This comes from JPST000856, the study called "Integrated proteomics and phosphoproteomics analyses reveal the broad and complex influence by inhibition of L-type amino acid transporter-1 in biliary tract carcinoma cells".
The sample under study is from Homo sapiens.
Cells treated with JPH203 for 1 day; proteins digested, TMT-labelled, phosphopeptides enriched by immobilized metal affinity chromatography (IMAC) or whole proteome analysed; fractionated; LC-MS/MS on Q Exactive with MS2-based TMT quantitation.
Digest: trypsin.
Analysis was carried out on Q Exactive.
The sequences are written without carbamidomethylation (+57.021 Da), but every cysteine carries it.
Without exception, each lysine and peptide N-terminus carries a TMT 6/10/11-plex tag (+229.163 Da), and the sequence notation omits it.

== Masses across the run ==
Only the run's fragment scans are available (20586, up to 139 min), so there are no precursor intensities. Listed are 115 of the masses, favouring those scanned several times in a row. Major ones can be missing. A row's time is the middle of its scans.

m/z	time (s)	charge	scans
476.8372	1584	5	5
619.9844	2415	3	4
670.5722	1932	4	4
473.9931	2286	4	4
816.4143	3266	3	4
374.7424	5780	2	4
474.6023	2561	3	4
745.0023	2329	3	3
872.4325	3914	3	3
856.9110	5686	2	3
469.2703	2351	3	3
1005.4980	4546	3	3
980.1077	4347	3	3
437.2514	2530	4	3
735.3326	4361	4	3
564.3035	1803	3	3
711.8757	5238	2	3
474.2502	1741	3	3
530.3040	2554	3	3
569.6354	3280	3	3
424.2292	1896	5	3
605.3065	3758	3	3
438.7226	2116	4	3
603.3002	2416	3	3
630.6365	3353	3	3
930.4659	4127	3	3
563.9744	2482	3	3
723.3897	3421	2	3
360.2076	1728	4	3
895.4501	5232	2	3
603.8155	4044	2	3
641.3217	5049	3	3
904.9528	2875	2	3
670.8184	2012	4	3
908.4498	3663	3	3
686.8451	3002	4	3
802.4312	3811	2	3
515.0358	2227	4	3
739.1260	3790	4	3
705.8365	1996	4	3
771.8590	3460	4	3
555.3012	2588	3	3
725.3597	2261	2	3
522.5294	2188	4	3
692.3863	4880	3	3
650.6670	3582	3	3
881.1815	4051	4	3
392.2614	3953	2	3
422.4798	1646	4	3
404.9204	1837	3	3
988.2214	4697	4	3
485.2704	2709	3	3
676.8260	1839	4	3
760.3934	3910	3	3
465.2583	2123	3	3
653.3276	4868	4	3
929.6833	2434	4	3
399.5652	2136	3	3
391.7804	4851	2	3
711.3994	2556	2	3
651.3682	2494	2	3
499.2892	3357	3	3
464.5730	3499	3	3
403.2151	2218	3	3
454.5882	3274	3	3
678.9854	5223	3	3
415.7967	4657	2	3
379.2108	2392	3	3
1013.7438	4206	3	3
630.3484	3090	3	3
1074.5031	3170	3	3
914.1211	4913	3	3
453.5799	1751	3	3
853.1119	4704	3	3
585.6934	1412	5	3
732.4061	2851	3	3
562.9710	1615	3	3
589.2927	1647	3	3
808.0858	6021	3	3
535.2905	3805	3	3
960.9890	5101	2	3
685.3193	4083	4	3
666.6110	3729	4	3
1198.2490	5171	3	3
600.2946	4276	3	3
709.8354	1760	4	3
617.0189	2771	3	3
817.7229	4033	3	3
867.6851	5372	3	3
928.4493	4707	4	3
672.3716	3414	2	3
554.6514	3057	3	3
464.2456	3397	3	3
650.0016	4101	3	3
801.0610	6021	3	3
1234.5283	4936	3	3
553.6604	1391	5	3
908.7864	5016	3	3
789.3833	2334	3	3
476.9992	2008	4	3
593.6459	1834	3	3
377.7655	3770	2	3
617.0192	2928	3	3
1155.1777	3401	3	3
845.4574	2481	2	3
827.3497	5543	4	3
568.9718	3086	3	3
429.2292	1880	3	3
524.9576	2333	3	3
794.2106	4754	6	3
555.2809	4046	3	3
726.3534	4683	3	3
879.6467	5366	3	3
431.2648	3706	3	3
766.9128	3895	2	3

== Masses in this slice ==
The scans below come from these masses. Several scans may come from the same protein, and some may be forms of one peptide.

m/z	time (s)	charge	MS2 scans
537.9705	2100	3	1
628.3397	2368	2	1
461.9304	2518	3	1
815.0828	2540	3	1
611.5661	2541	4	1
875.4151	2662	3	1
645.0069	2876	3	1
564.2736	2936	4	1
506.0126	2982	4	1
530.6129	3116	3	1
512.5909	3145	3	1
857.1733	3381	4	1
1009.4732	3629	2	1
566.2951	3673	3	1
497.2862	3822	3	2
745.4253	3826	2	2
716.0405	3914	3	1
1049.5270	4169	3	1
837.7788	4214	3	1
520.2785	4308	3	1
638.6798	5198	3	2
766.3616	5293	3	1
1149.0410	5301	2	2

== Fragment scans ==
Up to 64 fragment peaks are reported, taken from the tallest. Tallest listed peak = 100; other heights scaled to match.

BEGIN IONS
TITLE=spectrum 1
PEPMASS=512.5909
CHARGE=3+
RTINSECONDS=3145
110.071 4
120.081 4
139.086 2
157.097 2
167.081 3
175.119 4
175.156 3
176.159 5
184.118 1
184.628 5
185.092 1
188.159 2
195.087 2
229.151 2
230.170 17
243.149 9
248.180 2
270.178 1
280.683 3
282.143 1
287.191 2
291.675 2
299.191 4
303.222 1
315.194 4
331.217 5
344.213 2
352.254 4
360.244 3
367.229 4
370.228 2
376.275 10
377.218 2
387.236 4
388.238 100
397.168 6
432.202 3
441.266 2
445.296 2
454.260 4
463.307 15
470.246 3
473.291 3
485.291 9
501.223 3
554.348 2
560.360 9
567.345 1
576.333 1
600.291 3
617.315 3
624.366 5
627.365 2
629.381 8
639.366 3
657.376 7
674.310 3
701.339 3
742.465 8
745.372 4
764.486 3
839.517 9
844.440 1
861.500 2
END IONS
Peaks accounted for: 175.119 -> y(1) | 432.202 -> y(3) | 367.229 -> b(1) | 184.118 -> b(1)(2+) | 454.260 -> b(2) | 567.345 -> b(3) | 624.366 -> b(4) | 501.223 -> y(4)-H3PO4 | 600.291 -> y(5)-H3PO4 | 701.339 -> y(6)-H3PO4 | 110.071 -> imm. H | 230.170 -> tag ion
Assignment: HSLGLTVS[Phospho]PCR
How sure: 0.90
Runners-up: -
Protein: Uncharacterized protein C14orf93 (C14orf93, Q9H972)

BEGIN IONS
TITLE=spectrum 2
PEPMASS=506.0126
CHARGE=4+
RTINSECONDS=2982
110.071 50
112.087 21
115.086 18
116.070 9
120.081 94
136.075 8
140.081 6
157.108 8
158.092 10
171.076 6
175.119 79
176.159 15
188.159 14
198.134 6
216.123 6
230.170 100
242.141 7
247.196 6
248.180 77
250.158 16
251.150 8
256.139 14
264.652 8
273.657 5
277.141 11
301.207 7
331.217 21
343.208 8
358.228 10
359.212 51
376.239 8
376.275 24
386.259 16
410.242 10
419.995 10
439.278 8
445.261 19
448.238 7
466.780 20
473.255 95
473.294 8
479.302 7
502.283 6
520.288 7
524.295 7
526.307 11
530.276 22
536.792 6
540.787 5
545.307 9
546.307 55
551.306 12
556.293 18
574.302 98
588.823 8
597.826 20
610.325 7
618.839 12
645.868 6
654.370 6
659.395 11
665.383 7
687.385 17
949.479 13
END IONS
Peaks accounted for: 175.119 -> y(1) | 331.217 -> y(2) | 250.158 -> y(4)(2+) | 359.212 -> b(1) | 473.255 -> b(2) | 574.302 -> b(3) | 687.385 -> b(4) | 949.479 -> b(6) | 157.108 -> y(1)-H2O | 158.092 -> y(1)-NH3 | 545.307 -> y(9)-H3PO4(2+) | 618.839 -> y(10)-H3PO4(2+) | 556.293 -> b(3)-H2O | 445.261 -> a(2) | 546.307 -> a(3) | 659.395 -> a(4) | 251.150 -> int(IH) | 110.071 -> imm. H | 112.087 -> imm. R-NH3 | 120.081 -> imm. F | 230.170 -> tag ion
Assignment: ENTLFDIHRS[Phospho]PARR
How sure: 0.99
Runners-up: -
Protein: ATPase family AAA domain-containing protein 2B (ATAD2B, Q9ULI0)

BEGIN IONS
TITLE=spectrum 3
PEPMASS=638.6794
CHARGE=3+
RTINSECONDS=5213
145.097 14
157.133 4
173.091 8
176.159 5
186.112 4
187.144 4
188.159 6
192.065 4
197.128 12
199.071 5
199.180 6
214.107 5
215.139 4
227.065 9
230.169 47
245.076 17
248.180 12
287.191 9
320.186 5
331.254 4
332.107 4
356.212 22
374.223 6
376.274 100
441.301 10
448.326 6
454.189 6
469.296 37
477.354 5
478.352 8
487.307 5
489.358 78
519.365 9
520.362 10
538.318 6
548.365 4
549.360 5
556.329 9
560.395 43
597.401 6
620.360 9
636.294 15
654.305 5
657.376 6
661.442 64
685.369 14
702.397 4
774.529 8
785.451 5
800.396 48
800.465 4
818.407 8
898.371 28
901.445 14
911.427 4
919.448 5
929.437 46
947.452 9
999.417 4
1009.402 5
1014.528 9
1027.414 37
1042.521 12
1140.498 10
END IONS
Peaks accounted for: 376.274 -> y(1) | 489.358 -> y(2) | 560.395 -> y(3) | 661.442 -> y(4) | 774.529 -> y(5) | 287.191 -> b(1) | 454.189 -> b(2) | 654.305 -> b(4) | 898.371 -> b(6) | 1027.414 -> b(7) | 1140.498 -> b(8) | 356.212 -> b(2)-H3PO4 | 469.296 -> b(3)-H3PO4 | 556.329 -> b(4)-H3PO4 | 636.294 -> b(4)-H2O | 685.369 -> b(5)-H3PO4 | 800.396 -> b(6)-H3PO4 | 929.437 -> b(7)-H3PO4 | 1009.402 -> b(7)-H2O | 1042.521 -> b(8)-H3PO4 | 999.417 -> a(7) | 145.097 -> int(TA-CO) | 173.091 -> int(TA) | 187.144 -> int(IT-CO) | 197.128 -> int(IT-H2O) | 215.139 -> int(IT) | 227.065 -> int(ED-H2O) | 245.076 -> int(ED) | 332.107 -> int(SED) | 230.169 -> tag ion
Assignment: GS[Phospho]ISEDELITAIK
How sure: 0.95
Runners-up: GSIS[Phospho]EDELITAIK (0.05)
Positional isomers that this scan does not fully resolve.
Protein: Reticulon-1 (RTN1, Q16799)

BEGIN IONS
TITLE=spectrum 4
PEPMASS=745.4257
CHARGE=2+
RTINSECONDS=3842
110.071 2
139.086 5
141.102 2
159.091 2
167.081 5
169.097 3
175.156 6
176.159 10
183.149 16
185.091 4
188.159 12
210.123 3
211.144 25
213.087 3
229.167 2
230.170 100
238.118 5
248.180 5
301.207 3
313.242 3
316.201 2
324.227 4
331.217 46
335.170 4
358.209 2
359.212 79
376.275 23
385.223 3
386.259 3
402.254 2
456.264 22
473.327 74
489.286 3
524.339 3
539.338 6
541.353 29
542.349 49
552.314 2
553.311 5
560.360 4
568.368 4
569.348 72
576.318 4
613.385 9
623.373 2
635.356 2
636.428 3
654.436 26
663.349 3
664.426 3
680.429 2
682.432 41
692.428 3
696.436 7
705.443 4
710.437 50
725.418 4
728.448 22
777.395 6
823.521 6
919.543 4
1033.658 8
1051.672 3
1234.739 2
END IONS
Peaks accounted for: 376.275 -> y(1) | 473.327 -> y(2) | 359.212 -> b(1) | 456.264 -> b(2) | 569.348 -> b(3) | 682.432 -> b(4) | 542.349 -> y(3)-H3PO4 | 613.385 -> y(4)-H3PO4 | 710.437 -> y(5)-H3PO4 | 823.521 -> y(6)-H3PO4 | 1033.658 -> y(8)-H3PO4 | 664.426 -> b(4)-H2O | 919.543 -> b(7)-H3PO4 | 331.217 -> a(1) | 541.353 -> a(3) | 654.436 -> a(4) | 696.436 -> precursor-H3PO4(2+) | 141.102 -> int(PA-CO) | 169.097 -> int(PA) | 183.149 -> int(PL-CO) | 211.144 -> int(PL) | 324.227 -> int(PLI) | 230.170 -> tag ion
Assignment: EPLIPAS[Phospho]PK
How sure: 0.99
Runners-up: -
Protein: FH1/FH2 domain-containing protein 1 (FHOD1, Q9Y613)

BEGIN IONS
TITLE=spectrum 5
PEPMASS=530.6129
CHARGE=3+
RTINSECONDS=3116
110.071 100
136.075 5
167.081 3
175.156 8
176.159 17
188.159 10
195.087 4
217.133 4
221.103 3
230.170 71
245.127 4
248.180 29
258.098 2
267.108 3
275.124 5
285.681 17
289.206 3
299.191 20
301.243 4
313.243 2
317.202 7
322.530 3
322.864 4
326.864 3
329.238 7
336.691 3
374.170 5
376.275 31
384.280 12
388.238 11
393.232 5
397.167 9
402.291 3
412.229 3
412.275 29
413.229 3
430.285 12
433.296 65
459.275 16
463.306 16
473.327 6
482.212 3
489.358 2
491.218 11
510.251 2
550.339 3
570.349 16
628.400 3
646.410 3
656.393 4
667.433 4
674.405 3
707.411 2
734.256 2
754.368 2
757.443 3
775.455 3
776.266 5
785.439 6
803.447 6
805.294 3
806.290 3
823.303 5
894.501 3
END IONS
Peaks accounted for: 376.275 -> y(1) | 433.296 -> y(2) | 570.349 -> y(3) | 285.681 -> y(3)(2+) | 707.411 -> y(4) | 397.167 -> b(1) | 510.251 -> b(2) | 754.368 -> b(4) | 412.275 -> b(2)-H3PO4 | 656.393 -> b(4)-H3PO4 | 785.439 -> b(5)-H3PO4 | 195.087 -> int(HG) | 217.133 -> int(PF-CO) | 245.127 -> int(PF) | 267.108 -> int(EH) | 275.124 -> int(HH) | 374.170 -> int(PFE) | 110.071 -> imm. H | 230.170 -> tag ion
Assignment: S[Phospho]IPFEHHGK
How sure: 0.99
Runners-up: -
Protein: Isoform 2 of Casein kinase I isoform delta (CSNK1D, P48730-2)

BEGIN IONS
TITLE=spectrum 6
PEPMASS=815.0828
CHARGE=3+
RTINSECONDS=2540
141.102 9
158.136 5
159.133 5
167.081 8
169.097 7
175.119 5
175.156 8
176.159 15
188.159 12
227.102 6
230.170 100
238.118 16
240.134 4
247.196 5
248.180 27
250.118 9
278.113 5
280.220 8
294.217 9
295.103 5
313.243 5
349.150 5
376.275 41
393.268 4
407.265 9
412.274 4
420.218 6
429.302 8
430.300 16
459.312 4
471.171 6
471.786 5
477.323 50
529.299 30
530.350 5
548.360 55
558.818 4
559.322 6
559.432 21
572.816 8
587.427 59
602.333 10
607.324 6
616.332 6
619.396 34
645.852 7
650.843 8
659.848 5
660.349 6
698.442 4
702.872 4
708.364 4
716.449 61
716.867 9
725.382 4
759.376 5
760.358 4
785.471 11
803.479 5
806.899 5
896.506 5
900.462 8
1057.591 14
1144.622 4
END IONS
Peaks accounted for: 376.275 -> y(1) | 477.323 -> y(2) | 548.360 -> y(3) | 619.396 -> y(4) | 716.449 -> y(5) | 587.427 -> b(1) | 294.217 -> b(1)(2+) | 407.265 -> b(3)(2+) | 471.786 -> b(4)(2+) | 1057.591 -> b(5) | 529.299 -> b(5)(2+) | 1144.622 -> b(6) | 572.816 -> b(6)(2+) | 616.332 -> b(7)(2+) | 659.848 -> b(8)(2+) | 716.867 -> b(9)(2+) | 459.312 -> y(2)-H2O | 530.350 -> y(3)-H2O | 698.442 -> y(5)-H2O | 785.471 -> y(6)-H3PO4 | 607.324 -> b(7)-H2O(2+) | 650.843 -> b(8)-H2O(2+) | 559.432 -> a(1) | 141.102 -> int(PA-CO) | 169.097 -> int(PA) | 227.102 -> int(PE) | 240.134 -> int(PAA) | 471.171 -> int(PEED) | 230.170 -> tag ion | 660.349 -> b(8)(2+) 13C
Assignment: KPEEDSSSNQS[Phospho]PAATK
How sure: 0.90
Runners-up: KPEEDSS[Phospho]SNQSPAATK (0.05); KPEEDSSS[Phospho]NQSPAATK (0.05)
Positional isomers that this scan does not fully resolve.
Protein: Reticulon-1 (RTN1, Q16799)

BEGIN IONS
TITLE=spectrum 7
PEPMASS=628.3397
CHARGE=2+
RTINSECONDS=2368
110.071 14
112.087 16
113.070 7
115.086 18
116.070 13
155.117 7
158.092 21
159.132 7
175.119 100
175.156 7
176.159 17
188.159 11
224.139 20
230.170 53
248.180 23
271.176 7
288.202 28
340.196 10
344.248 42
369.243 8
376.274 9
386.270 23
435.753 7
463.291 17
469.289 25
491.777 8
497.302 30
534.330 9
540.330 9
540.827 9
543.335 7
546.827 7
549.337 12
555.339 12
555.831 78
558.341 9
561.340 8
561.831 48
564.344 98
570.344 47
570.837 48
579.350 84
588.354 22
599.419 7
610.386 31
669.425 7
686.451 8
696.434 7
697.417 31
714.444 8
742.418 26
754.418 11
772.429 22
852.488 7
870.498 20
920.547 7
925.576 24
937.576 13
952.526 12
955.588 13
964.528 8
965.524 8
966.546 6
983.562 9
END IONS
Peaks accounted for: 175.119 -> y(1) | 288.202 -> y(2) | 386.270 -> b(1) | 714.444 -> b(5) | 158.092 -> y(1)-NH3 | 271.176 -> y(2)-NH3 | 772.429 -> y(8)-H3PO4 | 497.302 -> b(3)-NH3 | 610.386 -> b(4)-NH3 | 696.434 -> b(5)-H2O | 697.417 -> b(5)-NH3 | 870.498 -> b(7)-H3PO4 | 435.753 -> b(7)-H3PO4(2+) | 686.451 -> a(5) | 579.350 -> precursor-H3PO4(2+) | 112.087 -> imm. R-NH3 | 230.170 -> tag ion
Assignment: RGALSSS[Phospho]LR
How sure: 0.85
Runners-up: RGALSS[Phospho]SLR (0.15)
Positional isomers that this scan does not fully resolve.
Protein: IQ motif and SEC7 domain-containing protein 2 (IQSEC2, Q5JU85)

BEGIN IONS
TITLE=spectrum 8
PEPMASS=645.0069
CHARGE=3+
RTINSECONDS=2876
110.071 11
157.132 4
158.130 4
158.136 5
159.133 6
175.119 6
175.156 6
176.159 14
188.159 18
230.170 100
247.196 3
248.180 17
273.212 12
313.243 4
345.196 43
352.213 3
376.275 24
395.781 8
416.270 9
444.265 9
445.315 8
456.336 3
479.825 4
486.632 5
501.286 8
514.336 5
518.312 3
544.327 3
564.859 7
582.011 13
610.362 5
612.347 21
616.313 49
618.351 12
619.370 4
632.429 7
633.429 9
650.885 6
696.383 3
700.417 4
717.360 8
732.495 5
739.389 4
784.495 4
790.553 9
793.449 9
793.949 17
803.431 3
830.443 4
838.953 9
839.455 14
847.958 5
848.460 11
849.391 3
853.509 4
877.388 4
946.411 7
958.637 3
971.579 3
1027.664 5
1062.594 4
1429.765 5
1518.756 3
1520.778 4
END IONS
Peaks accounted for: 376.275 -> y(1) | 790.553 -> y(3) | 395.781 -> y(3)(2+) | 445.315 -> y(4)(2+) | 345.196 -> b(1) | 444.265 -> b(2) | 501.286 -> b(3) | 616.313 -> b(4) | 717.360 -> b(5) | 877.388 -> b(6) | 958.637 -> y(5)-H3PO4 | 479.825 -> y(5)-H3PO4(2+) | 610.362 -> y(7)-H3PO4(2+) | 696.383 -> y(9)-H3PO4(2+) | 946.411 -> b(7)-H3PO4 | 416.270 -> a(2) | 849.391 -> a(6) | 612.347 -> precursor-H3PO4(3+) | 230.170 -> tag ion
Assignment: DVGDTCS[Phospho]VGKK
How sure: 0.99
Runners-up: -
Protein: Lysine-rich nucleolar protein 1 (KNOP1, Q1ED39)

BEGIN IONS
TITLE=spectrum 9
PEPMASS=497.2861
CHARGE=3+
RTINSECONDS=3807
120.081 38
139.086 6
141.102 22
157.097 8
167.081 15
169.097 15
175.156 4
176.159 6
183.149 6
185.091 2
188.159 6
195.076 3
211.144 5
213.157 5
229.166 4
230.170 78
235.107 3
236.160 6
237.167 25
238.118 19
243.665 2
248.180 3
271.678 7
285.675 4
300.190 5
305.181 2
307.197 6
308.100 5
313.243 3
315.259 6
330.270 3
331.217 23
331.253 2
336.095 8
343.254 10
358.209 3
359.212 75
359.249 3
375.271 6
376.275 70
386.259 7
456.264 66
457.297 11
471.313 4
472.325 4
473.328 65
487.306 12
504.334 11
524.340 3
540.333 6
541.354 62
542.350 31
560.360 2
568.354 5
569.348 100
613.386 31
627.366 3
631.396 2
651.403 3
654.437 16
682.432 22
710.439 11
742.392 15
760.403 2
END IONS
Same neutral mass as scan 4, at another charge. The peaks in common include that scan's b(1), b(2), b(3), b(4), y(1) and y(2).
Peaks accounted for: 376.275 -> y(1) | 473.328 -> y(2) | 237.167 -> y(2)(2+) | 359.212 -> b(1) | 456.264 -> b(2) | 569.348 -> b(3) | 682.432 -> b(4) | 359.249 -> y(1)-NH3 | 542.350 -> y(3)-H3PO4 | 271.678 -> y(3)-H3PO4(2+) | 613.386 -> y(4)-H3PO4 | 307.197 -> y(4)-H3PO4(2+) | 710.439 -> y(5)-H3PO4 | 331.217 -> a(1) | 541.354 -> a(3) | 654.437 -> a(4) | 141.102 -> int(PA-CO) | 169.097 -> int(PA) | 183.149 -> int(PL-CO) | 211.144 -> int(PL) | 336.095 -> int(PAS[Phospho]) | 230.170 -> tag ion
Assignment: EPLIPAS[Phospho]PK
How sure: 0.99
Runners-up: -
Protein: FH1/FH2 domain-containing protein 1 (FHOD1, Q9Y613)

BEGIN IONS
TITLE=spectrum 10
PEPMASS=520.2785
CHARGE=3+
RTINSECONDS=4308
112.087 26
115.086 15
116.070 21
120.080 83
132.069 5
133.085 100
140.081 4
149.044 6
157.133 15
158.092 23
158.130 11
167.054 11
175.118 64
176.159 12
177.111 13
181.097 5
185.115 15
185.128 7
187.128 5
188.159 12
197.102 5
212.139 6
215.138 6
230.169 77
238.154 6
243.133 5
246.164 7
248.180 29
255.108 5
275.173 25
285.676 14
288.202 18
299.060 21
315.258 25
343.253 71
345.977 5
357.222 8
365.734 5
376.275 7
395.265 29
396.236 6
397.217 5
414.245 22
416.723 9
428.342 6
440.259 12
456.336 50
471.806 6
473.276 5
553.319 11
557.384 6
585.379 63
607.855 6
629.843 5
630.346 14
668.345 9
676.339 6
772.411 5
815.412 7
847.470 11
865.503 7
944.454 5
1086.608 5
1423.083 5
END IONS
Peaks accounted for: 175.118 -> y(1) | 288.202 -> y(2) | 343.253 -> b(1) | 456.336 -> b(2) | 585.379 -> b(3) | 847.470 -> b(5) | 158.092 -> y(1)-NH3 | 357.222 -> y(3)-H3PO4 | 1086.608 -> b(7)-H2O | 315.258 -> a(1) | 428.342 -> a(2) | 557.384 -> a(3) | 112.087 -> imm. R-NH3 | 120.080 -> imm. F | 230.169 -> tag ion
Assignment: LLEFDRTS[Phospho]IR
How sure: 0.80
Runners-up: LLEFDRT[Phospho]SIR (0.20)
Positional isomers that this scan does not fully resolve.
Protein: Activating signal cointegrator 1 (TRIP4, Q15650)

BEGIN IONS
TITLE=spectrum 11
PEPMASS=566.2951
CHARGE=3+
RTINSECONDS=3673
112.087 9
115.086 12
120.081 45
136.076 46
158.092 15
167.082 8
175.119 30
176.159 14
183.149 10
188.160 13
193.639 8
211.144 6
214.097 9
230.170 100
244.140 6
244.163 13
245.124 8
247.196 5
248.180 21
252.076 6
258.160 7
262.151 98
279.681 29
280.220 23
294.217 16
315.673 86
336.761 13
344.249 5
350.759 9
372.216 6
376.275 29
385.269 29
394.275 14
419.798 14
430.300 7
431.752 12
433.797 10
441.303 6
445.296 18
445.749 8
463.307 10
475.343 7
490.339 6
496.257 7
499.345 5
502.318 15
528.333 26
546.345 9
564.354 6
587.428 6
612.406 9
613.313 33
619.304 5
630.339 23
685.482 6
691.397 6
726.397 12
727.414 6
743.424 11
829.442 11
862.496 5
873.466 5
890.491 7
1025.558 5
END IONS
Peaks accounted for: 376.275 -> y(1) | 463.307 -> y(2) | 564.354 -> y(3) | 193.639 -> b(1)(2+) | 258.160 -> b(2)(2+) | 630.339 -> b(3) | 315.673 -> b(3)(2+) | 743.424 -> b(4) | 372.216 -> b(4)(2+) | 890.491 -> b(5) | 445.749 -> b(5)(2+) | 445.296 -> y(2)-H2O | 546.345 -> y(3)-H2O | 613.313 -> b(3)-NH3 | 726.397 -> b(4)-NH3 | 873.466 -> b(5)-NH3 | 862.496 -> a(5) | 112.087 -> imm. R-NH3 | 120.081 -> imm. F | 136.076 -> imm. Y | 230.170 -> tag ion
Assignment: REDIFY[Phospho]TSK
How sure: 0.85
Runners-up: REDIFYT[Phospho]SK (0.10)
Positional isomers that this scan does not fully resolve.
Protein: Aldo-keto reductase family 1 member C1 (AKR1C1, Q04828) (or a close relative)

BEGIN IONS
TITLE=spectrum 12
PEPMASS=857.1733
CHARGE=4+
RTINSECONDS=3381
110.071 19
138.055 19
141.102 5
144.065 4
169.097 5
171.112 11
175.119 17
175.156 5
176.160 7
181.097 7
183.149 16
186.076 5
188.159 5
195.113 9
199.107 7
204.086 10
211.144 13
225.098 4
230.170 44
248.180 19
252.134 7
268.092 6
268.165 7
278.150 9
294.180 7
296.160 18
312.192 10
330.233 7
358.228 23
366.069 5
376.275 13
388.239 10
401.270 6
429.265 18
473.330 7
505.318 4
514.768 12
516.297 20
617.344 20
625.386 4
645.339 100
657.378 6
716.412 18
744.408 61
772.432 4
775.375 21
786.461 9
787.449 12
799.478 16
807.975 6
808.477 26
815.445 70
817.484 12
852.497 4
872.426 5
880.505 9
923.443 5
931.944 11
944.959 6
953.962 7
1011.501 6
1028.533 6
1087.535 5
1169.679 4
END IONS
Peaks accounted for: 175.119 -> y(1) | 775.375 -> y(7) | 1028.533 -> y(9) | 514.768 -> y(9)(2+) | 388.239 -> b(2) | 516.297 -> b(3) | 645.339 -> b(4) | 744.408 -> b(5) | 815.445 -> b(6) | 1011.501 -> y(9)-NH3 | 953.962 -> y(18)-H3PO4(2+) | 617.344 -> a(4) | 716.412 -> a(5) | 787.449 -> a(6) | 268.165 -> int(VAP) | 278.150 -> int(PPT-H2O) | 294.180 -> int(TPL-H2O) | 296.160 -> int(PPT) | 312.192 -> int(TPL) | 110.071 -> imm. H | 230.170 -> tag ion
Assignment: GTQEVAPPTPLTPTSHTANTS[Phospho]PRPVSGMER
How sure: 0.55
Runners-up: GTQEVAPPTPLTPTS[Phospho]HTANTSPRPVSGMER (0.10); GTQEVAPPTPLTPT[Phospho]SHTANTSPRPVSGMER (0.05); GTQEVAPPT[Phospho]PLTPTSHTANTSPRPVSGMER (0.05)
Positional isomers that this scan does not fully resolve.
Protein: Isoform 2 of Casein kinase I isoform delta (CSNK1D, P48730-2) (or a close relative), if the peptide is right

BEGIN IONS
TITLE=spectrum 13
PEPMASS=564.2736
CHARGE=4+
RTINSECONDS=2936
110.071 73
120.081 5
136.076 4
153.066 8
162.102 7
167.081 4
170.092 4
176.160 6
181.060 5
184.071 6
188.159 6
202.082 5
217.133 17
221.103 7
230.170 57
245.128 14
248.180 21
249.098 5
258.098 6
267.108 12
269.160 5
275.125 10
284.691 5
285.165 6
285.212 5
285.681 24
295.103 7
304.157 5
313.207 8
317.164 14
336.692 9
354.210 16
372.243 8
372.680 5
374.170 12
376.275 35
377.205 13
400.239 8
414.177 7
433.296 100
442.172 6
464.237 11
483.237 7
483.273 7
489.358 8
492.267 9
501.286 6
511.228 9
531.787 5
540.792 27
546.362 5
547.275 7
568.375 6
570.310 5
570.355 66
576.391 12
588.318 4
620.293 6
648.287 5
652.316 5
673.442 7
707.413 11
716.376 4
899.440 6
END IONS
Relative to scan 5, this peptide measures about 664.25 Da heavier. The peaks in common include that scan's y(1), y(2), y(3), y(3)(2+) and y(4).
Peaks accounted for: 376.275 -> y(1) | 433.296 -> y(2) | 570.355 -> y(3) | 285.681 -> y(3)(2+) | 707.413 -> y(4) | 354.210 -> y(4)(2+) | 492.267 -> y(6)(2+) | 540.792 -> y(7)(2+) | 377.205 -> b(1) | 464.237 -> b(2) | 652.316 -> b(4) | 531.787 -> y(7)-H2O(2+) | 400.239 -> b(2)-CH4SO | 501.286 -> b(3)-CH4SO | 547.275 -> b(3)-H2O | 588.318 -> b(4)-CH4SO | 716.376 -> b(5)-CH4SO | 217.133 -> int(PF-CO) | 245.128 -> int(PF) | 249.098 -> int(EH-H2O) | 267.108 -> int(EH) | 275.125 -> int(HH) | 374.170 -> int(PFE) | 414.177 -> int(FEH) | 511.228 -> int(PFEH) | 648.287 -> int(PFEHH) | 110.071 -> imm. H | 120.081 -> imm. F | 230.170 -> tag ion
Assignment: M[Oxidation]STSQNS[Phospho]IPFEHHGK
How sure: 0.80
Runners-up: M[Oxidation]ST[Phospho]SQNSIPFEHHGK (0.10); M[Oxidation]STS[Phospho]QNSIPFEHHGK (0.05)
Positional isomers that this scan does not fully resolve.
Protein: Isoform 2 of Casein kinase I isoform delta (CSNK1D, P48730-2)

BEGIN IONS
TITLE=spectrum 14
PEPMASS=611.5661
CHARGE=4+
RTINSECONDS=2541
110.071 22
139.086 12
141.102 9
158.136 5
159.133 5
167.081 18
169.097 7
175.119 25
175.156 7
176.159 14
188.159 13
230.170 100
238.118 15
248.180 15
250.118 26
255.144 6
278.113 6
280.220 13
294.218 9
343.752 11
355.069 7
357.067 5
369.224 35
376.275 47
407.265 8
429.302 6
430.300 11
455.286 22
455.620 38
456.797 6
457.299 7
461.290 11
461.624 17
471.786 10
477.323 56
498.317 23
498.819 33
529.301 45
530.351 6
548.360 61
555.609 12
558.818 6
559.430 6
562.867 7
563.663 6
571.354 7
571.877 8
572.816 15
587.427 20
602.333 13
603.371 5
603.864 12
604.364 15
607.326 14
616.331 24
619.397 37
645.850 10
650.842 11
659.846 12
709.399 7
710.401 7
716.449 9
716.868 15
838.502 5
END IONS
Same neutral mass as scan 6, at another charge and at about the same time. Recurring here: scan 6's b(7)(2+), b(8)(2+), b(9)(2+), y(1), y(2), y(3), y(4) and y(5).
Peaks accounted for: 376.275 -> y(1) | 477.323 -> y(2) | 548.360 -> y(3) | 619.397 -> y(4) | 716.449 -> y(5) | 587.427 -> b(1) | 294.218 -> b(1)(2+) | 407.265 -> b(3)(2+) | 471.786 -> b(4)(2+) | 529.301 -> b(5)(2+) | 572.816 -> b(6)(2+) | 616.331 -> b(7)(2+) | 659.846 -> b(8)(2+) | 716.868 -> b(9)(2+) | 530.351 -> y(3)-H2O | 607.326 -> b(7)-H2O(2+) | 650.842 -> b(8)-H2O(2+) | 559.430 -> a(1) | 230.170 -> tag ion
Assignment: KPEEDSSSNQS[Phospho]PAATK
How sure: 0.98
Runners-up: -
Protein: Reticulon-1 (RTN1, Q16799)

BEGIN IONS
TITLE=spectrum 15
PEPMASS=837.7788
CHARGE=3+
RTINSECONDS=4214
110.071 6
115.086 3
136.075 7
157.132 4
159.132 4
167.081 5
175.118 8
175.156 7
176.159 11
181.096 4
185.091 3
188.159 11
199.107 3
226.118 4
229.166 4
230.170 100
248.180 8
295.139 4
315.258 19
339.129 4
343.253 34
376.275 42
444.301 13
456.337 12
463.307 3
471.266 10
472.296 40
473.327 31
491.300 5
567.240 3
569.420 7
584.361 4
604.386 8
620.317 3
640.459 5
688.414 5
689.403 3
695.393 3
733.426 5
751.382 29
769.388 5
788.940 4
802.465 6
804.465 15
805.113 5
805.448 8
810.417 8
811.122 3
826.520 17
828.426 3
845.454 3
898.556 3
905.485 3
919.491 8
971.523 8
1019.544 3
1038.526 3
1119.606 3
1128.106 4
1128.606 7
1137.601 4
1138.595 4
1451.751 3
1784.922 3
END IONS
Peaks accounted for: 376.275 -> y(1) | 491.300 -> y(2) | 604.386 -> y(3) | 733.426 -> y(4) | 804.465 -> y(5) | 919.491 -> y(6) | 688.414 -> y(8)(2+) | 802.465 -> y(10)(2+) | 343.253 -> b(1) | 472.296 -> b(2) | 971.523 -> y(14)-H3PO4(2+) | 695.393 -> b(5)-H3PO4 | 810.417 -> b(6)-H3PO4 | 1038.526 -> b(8)-H3PO4 | 1137.601 -> b(9)-H3PO4 | 805.448 -> b(11)-H3PO4(2+) | 905.485 -> b(13)-H3PO4(2+) | 1019.544 -> b(15)-H3PO4(2+) | 315.258 -> a(1) | 444.301 -> a(2) | 805.113 -> precursor-H3PO4(3+) | 230.170 -> tag ion | 1138.595 -> b(9)-H3PO4 13C
Assignment: LEPGS[Phospho]DVEVKDAELDK
How sure: 0.99
Runners-up: -
Protein: ATPase family AAA domain-containing protein 2B (ATAD2B, Q9ULI0)

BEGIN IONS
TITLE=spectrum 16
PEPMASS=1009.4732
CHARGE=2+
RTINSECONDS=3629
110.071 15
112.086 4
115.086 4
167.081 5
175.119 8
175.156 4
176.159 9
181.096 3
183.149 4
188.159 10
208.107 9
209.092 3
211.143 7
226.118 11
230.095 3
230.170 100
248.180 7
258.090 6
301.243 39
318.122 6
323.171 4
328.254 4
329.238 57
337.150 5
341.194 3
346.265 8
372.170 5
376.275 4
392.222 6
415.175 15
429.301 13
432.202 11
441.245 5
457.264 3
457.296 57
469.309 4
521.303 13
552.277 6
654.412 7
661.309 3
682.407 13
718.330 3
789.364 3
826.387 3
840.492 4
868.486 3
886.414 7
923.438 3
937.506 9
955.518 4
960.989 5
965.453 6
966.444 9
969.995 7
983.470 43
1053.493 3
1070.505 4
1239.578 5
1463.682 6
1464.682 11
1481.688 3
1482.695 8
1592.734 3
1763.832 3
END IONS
Peaks accounted for: 175.119 -> y(1) | 432.202 -> y(3) | 661.309 -> y(5) | 718.330 -> y(6) | 789.364 -> y(7) | 886.414 -> y(8) | 983.470 -> y(9) | 329.238 -> b(1) | 457.296 -> b(2) | 682.407 -> b(4) | 868.486 -> b(5) | 318.122 -> y(2)-NH3 | 415.175 -> y(3)-NH3 | 965.453 -> y(9)-H2O | 966.444 -> y(9)-NH3 | 1463.682 -> y(13)-H3PO4 | 937.506 -> b(6)-H3PO4 | 301.243 -> a(1) | 429.301 -> a(2) | 654.412 -> a(4) | 840.492 -> a(5) | 226.118 -> int(QP) | 230.095 -> int(PC-CO) | 258.090 -> int(PC) | 323.171 -> int(PPAG) | 552.277 -> int(PPAGTQ) | 112.086 -> imm. R-NH3 | 230.170 -> tag ion
Assignment: VQPQWS[Phospho]PPAGTQPCR
How sure: 0.90
Runners-up: -
Protein: Cysteine--tRNA ligase, cytoplasmic (CARS1, P49589)

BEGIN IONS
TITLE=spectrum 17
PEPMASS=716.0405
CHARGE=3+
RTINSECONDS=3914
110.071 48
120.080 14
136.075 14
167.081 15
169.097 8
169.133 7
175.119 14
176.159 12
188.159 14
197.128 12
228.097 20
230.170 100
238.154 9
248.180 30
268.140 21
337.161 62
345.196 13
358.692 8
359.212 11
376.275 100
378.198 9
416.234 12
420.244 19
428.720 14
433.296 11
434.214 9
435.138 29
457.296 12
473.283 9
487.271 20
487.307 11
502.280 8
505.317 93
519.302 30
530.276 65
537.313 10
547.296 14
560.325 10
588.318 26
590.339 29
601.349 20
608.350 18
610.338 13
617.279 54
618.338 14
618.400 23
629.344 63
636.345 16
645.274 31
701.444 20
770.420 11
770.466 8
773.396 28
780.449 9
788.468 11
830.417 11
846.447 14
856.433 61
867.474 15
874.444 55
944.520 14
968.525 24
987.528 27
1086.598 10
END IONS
Peaks accounted for: 376.275 -> y(1) | 505.317 -> y(2) | 618.400 -> y(3) | 345.196 -> b(1) | 416.234 -> b(2) | 530.276 -> b(3) | 629.344 -> b(4) | 773.396 -> b(6) | 874.444 -> b(7) | 987.528 -> b(8) | 1086.598 -> b(9) | 487.307 -> y(2)-H2O | 701.444 -> y(4)-H3PO4 | 788.468 -> y(5)-H3PO4 | 856.433 -> b(7)-H2O | 502.280 -> a(3) | 601.349 -> a(4) | 846.447 -> a(7) | 230.170 -> tag ion
Assignment: DANVSGTLVSSST[Phospho]LEK
How sure: 0.50
Runners-up: DANVSGTLVSSS[Phospho]TLEK (0.20); DANVSGTLVS[Phospho]SSTLEK (0.15); DANVSGTLVSS[Phospho]STLEK (0.15)
Positional isomers that this scan does not fully resolve.
Protein: PRKC apoptosis WT1 regulator protein (PAWR, Q96IZ0)

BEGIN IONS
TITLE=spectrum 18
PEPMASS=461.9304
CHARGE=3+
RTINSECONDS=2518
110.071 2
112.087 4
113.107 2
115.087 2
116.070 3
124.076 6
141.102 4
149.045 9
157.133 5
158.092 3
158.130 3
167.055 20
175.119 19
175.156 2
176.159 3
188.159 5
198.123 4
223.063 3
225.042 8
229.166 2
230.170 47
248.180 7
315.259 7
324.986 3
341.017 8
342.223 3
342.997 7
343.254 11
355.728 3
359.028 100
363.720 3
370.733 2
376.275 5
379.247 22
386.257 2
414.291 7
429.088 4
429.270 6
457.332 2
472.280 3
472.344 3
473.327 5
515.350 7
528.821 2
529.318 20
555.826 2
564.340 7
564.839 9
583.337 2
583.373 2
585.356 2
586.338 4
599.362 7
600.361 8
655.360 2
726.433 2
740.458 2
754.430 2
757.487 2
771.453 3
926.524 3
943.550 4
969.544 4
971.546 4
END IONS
Peaks accounted for: 175.119 -> y(1) | 343.254 -> b(1) | 414.291 -> b(2) | 529.318 -> b(3) | 586.338 -> b(4) | 158.092 -> y(1)-NH3 | 515.350 -> y(2)-NH3 | 757.487 -> y(5)-H3PO4 | 379.247 -> y(5)-H3PO4(2+) | 943.550 -> y(7)-H3PO4 | 472.280 -> y(7)-H3PO4(2+) | 655.360 -> b(5)-H3PO4 | 754.430 -> b(6)-H3PO4 | 315.259 -> a(1) | 429.270 -> precursor-H3PO4(3+) | 112.087 -> imm. R-NH3 | 230.170 -> tag ion
Assignment: IADGS[Phospho]VKR
How sure: 0.99
Runners-up: -
Protein: Aldo-keto reductase family 1 member C1 (AKR1C1, Q04828) (or a close relative)

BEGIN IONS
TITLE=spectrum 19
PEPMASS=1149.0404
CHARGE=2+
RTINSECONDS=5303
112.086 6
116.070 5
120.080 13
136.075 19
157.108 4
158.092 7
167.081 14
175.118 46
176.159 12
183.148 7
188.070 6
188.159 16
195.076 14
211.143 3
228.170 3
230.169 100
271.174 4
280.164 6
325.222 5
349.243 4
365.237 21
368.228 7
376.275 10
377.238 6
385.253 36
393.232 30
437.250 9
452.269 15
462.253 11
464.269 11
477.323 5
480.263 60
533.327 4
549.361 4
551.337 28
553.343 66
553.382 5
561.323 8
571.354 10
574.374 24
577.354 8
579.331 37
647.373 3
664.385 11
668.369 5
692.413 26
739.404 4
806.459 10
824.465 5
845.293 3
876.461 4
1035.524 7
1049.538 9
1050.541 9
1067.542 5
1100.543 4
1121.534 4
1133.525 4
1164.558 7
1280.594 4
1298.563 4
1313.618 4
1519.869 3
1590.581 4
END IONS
Peaks accounted for: 175.118 -> y(1) | 385.253 -> y(3) | 393.232 -> b(1) | 480.263 -> b(2) | 579.331 -> b(3) | 692.413 -> b(4) | 806.459 -> b(5) | 1035.524 -> b(7) | 1313.618 -> b(9) | 157.108 -> y(1)-H2O | 158.092 -> y(1)-NH3 | 271.174 -> y(2)-NH3 | 368.228 -> y(3)-NH3 | 553.343 -> y(5)-H3PO4 | 668.369 -> y(6)-H3PO4 | 739.404 -> y(7)-H3PO4 | 1049.538 -> y(9)-H3PO4 | 1164.558 -> y(10)-H3PO4 | 462.253 -> b(2)-H2O | 561.323 -> b(3)-H2O | 1133.525 -> b(8)-NH3 | 365.237 -> a(1) | 452.269 -> a(2) | 551.337 -> a(3) | 183.148 -> int(PL-CO) | 211.143 -> int(PL) | 112.086 -> imm. R-NH3 | 120.080 -> imm. F | 136.075 -> imm. Y | 230.169 -> tag ion | 1050.541 -> y(9)-H3PO4 13C
Assignment: YSVLNNDDYFADVS[Phospho]PLR
How sure: 0.99
Runners-up: -
Protein: Lysine-rich nucleolar protein 1 (KNOP1, Q1ED39)

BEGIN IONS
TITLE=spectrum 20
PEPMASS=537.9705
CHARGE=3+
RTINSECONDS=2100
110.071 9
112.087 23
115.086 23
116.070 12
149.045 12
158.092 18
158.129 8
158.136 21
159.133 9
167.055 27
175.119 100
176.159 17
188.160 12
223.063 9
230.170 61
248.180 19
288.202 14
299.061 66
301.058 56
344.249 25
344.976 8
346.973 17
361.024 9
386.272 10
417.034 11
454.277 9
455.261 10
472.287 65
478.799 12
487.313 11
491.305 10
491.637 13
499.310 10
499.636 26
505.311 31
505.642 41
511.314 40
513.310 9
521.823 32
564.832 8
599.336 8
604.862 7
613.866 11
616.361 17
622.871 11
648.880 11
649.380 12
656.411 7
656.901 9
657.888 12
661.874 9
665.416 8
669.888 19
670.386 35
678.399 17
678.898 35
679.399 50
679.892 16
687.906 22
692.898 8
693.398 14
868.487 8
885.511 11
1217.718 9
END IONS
Peaks accounted for: 175.119 -> y(1) | 288.202 -> y(2) | 472.287 -> y(4) | 386.272 -> b(1) | 487.313 -> b(2) | 616.361 -> b(3) | 158.092 -> y(1)-NH3 | 454.277 -> y(4)-H2O | 455.261 -> y(4)-NH3 | 564.832 -> y(8)-H3PO4(2+) | 599.336 -> b(3)-NH3 | 478.799 -> b(4)-NH3(2+) | 521.823 -> b(5)-H3PO4(2+) | 613.866 -> b(7)-H3PO4(2+) | 505.311 -> precursor-H3PO4(3+) | 112.087 -> imm. R-NH3 | 230.170 -> tag ion | 505.642 -> precursor-H3PO4(3+) 13C
Assignment: RTEKS[Phospho]PSLR
How sure: 0.99
Runners-up: -
Protein: Lysine-rich nucleolar protein 1 (KNOP1, Q1ED39)

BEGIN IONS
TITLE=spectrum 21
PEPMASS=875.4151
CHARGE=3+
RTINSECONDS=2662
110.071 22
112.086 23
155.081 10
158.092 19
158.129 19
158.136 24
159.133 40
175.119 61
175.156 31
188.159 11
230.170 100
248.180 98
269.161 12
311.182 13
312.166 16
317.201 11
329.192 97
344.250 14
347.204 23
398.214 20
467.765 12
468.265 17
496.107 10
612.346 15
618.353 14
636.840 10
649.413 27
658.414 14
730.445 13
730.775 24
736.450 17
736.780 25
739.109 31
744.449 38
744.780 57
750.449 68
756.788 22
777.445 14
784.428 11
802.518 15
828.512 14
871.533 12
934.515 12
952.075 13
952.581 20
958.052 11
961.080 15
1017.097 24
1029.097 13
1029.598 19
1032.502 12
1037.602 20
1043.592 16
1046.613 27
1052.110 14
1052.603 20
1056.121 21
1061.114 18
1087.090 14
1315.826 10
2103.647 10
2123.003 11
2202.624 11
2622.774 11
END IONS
Peaks accounted for: no assignments
Assignment: unidentified

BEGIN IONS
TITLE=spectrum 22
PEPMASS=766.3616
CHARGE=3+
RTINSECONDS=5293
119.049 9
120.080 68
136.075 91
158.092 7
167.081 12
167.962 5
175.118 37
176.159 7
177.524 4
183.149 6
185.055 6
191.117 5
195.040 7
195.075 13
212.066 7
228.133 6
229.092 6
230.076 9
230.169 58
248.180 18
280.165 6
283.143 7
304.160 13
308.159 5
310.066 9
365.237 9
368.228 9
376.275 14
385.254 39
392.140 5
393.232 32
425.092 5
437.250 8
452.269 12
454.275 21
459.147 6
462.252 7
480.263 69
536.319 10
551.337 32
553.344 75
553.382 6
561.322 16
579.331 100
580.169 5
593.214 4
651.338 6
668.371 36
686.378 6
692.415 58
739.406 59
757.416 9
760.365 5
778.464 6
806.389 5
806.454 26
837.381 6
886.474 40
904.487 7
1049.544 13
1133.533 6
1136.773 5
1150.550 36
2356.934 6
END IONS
The same neutral mass as scan 19, in a different charge state and at about the same time. Recurring here: that scan's b(1), b(2), b(3), b(4), b(5), y(1) and y(3).
Peaks accounted for: 175.118 -> y(1) | 385.254 -> y(3) | 837.381 -> y(7) | 393.232 -> b(1) | 480.263 -> b(2) | 579.331 -> b(3) | 692.415 -> b(4) | 806.454 -> b(5) | 1150.550 -> b(8) | 158.092 -> y(1)-NH3 | 368.228 -> y(3)-NH3 | 454.275 -> y(4)-H3PO4 | 553.344 -> y(5)-H3PO4 | 668.371 -> y(6)-H3PO4 | 739.406 -> y(7)-H3PO4 | 886.474 -> y(8)-H3PO4 | 1049.544 -> y(9)-H3PO4 | 462.252 -> b(2)-H2O | 561.322 -> b(3)-H2O | 1133.533 -> b(8)-NH3 | 365.237 -> a(1) | 452.269 -> a(2) | 551.337 -> a(3) | 778.464 -> a(5) | 228.133 -> int(LN) | 229.092 -> int(NN) | 230.076 -> int(ND) | 459.147 -> int(NNDD) | 120.080 -> imm. F | 136.075 -> imm. Y | 230.169 -> tag ion
Assignment: YSVLNNDDYFADVS[Phospho]PLR
How sure: 0.99
Runners-up: -
Protein: Lysine-rich nucleolar protein 1 (KNOP1, Q1ED39)

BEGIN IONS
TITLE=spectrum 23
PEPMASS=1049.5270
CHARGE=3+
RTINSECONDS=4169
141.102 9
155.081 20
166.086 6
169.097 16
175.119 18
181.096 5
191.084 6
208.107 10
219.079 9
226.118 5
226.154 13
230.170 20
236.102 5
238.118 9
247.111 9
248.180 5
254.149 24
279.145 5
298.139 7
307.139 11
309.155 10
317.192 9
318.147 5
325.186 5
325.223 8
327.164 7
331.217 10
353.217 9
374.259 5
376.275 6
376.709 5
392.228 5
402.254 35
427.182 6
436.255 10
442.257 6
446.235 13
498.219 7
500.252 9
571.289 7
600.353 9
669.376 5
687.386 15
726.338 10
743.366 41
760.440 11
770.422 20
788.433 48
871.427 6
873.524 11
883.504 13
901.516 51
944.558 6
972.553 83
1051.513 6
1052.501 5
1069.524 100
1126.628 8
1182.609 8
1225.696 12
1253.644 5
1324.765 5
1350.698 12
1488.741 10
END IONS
Peaks accounted for: 175.119 -> y(1) | 317.192 -> y(3) | 446.235 -> y(4) | 743.366 -> y(7) | 871.427 -> y(8) | 1069.524 -> y(10) | 1182.609 -> y(11) | 1253.644 -> y(12) | 1350.698 -> y(13) | 331.217 -> b(1) | 402.254 -> b(2) | 600.353 -> b(4) | 687.386 -> b(5) | 788.433 -> b(6) | 901.516 -> b(7) | 972.553 -> b(8) | 1126.628 -> b(10) | 1225.696 -> b(11) | 1324.765 -> b(12) | 726.338 -> y(7)-NH3 | 1051.513 -> y(10)-H2O | 1052.501 -> y(10)-NH3 | 669.376 -> b(5)-H2O | 770.422 -> b(6)-H2O | 883.504 -> b(7)-H2O | 374.259 -> a(2) | 760.440 -> a(6) | 873.524 -> a(7) | 944.558 -> a(8) | 141.102 -> int(AP-CO) | 155.081 -> int(PG) | 169.097 -> int(AP) | 191.084 -> int(M[Oxidation]A-CO) | 219.079 -> int(M[Oxidation]A) | 226.118 -> int(QP) | 247.111 -> int(VM[Oxidation]) | 254.149 -> int(PGV) | 298.139 -> int(PAE) | 309.155 -> int(PTQ-H2O) | 318.147 -> int(VM[Oxidation]A) | 325.186 -> int(APGV) | 327.164 -> int(PTQ) | 353.217 -> int(PGVV) | 427.182 -> int(PAEE) | 498.219 -> int(PAEEA) | 500.252 -> int(PGVVM[Oxidation]) | 571.289 -> int(PGVVM[Oxidation]A) | 230.170 -> tag ion
Assignment: TAPTSTIAPGVVM[Oxidation]ASS[Phospho]PALPTQPAEEAAR
How sure: 0.80
Runners-up: TAPTSTIAPGVVM[Oxidation]AS[Phospho]SPALPTQPAEEAAR (0.20)
Positional isomers that this scan does not fully resolve.
Protein: Cyclic AMP-responsive element-binding protein 1 (CREB1, P16220)

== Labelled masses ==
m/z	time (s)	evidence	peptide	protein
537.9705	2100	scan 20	RTEKS[Phospho]PSLR	KNOP1
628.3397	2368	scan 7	RGALSSS[Phospho]LR (site uncertain)	IQSEC2
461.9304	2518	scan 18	IADGS[Phospho]VKR	AKR1C1 (or a close relative)
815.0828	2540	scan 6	KPEEDSSSNQS[Phospho]PAATK (site uncertain)	RTN1
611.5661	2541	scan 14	KPEEDSSSNQS[Phospho]PAATK	RTN1
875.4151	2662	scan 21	not assigned	-
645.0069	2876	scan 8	DVGDTCS[Phospho]VGKK	KNOP1
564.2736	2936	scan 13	M[Oxidation]STSQNS[Phospho]IPFEHHGK (site uncertain)	CSNK1D
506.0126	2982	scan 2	ENTLFDIHRS[Phospho]PARR	ATAD2B
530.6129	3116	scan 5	S[Phospho]IPFEHHGK	CSNK1D
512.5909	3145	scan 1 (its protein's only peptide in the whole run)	HSLGLTVS[Phospho]PCR	C14orf93 (rests on one peptide)
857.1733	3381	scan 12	GTQEVAPPTPLTPTSHTANTS[Phospho]PRPVSGMER (uncertain)	CSNK1D (or a close relative), if the peptide is right
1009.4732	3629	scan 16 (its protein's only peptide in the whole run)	VQPQWS[Phospho]PPAGTQPCR	CARS1 (rests on one peptide)
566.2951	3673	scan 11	REDIFY[Phospho]TSK (site uncertain)	AKR1C1 (or a close relative)
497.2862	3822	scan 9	EPLIPAS[Phospho]PK	FHOD1
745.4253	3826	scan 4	EPLIPAS[Phospho]PK	FHOD1
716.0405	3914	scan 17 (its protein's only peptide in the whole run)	DANVSGTLVSSST[Phospho]LEK (site uncertain)	PAWR (rests on one peptide)
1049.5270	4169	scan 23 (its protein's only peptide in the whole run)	TAPTSTIAPGVVM[Oxidation]ASS[Phospho]PALPTQPAEEAAR (site uncertain)	CREB1 (rests on one peptide)
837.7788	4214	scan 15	LEPGS[Phospho]DVEVKDAELDK	ATAD2B
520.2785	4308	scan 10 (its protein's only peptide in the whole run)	LLEFDRTS[Phospho]IR (site uncertain)	TRIP4 (rests on one peptide)
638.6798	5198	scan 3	GS[Phospho]ISEDELITAIK (site uncertain)	RTN1
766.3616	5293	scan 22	YSVLNNDDYFADVS[Phospho]PLR	KNOP1
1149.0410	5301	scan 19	YSVLNNDDYFADVS[Phospho]PLR	KNOP1

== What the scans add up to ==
- Scans 2 and 15: 2 peptides of ATPase family AAA domain-containing protein 2B (ATAD2B, Q9ULI0). These scans cover residues 309-322 and 1343-1358 of its 1458 residues.
- Scans 3, 6 and 14: 2 peptides of Reticulon-1 (RTN1, Q16799). These scans cover residues 349-361 and 553-568 of its 776 residues.
- Scans 5 and 13: 2 peptides of Isoform 2 of Casein kinase I isoform delta (CSNK1D, P48730-2). These scans cover residues 395-409 of its 409 residues. Scan 12 may belong here too.
- Scans 8, 19, 20 and 22: 3 peptides of Lysine-rich nucleolar protein 1 (KNOP1, Q1ED39). These scans cover residues 29-45, 92-100 and 179-189 of its 458 residues.
- Scans 11 and 18: 2 peptides of Aldo-keto reductase family 1 member C1 (AKR1C1, Q04828). These scans cover residues 69-84 of its 323 residues. Each could also come from a close relative.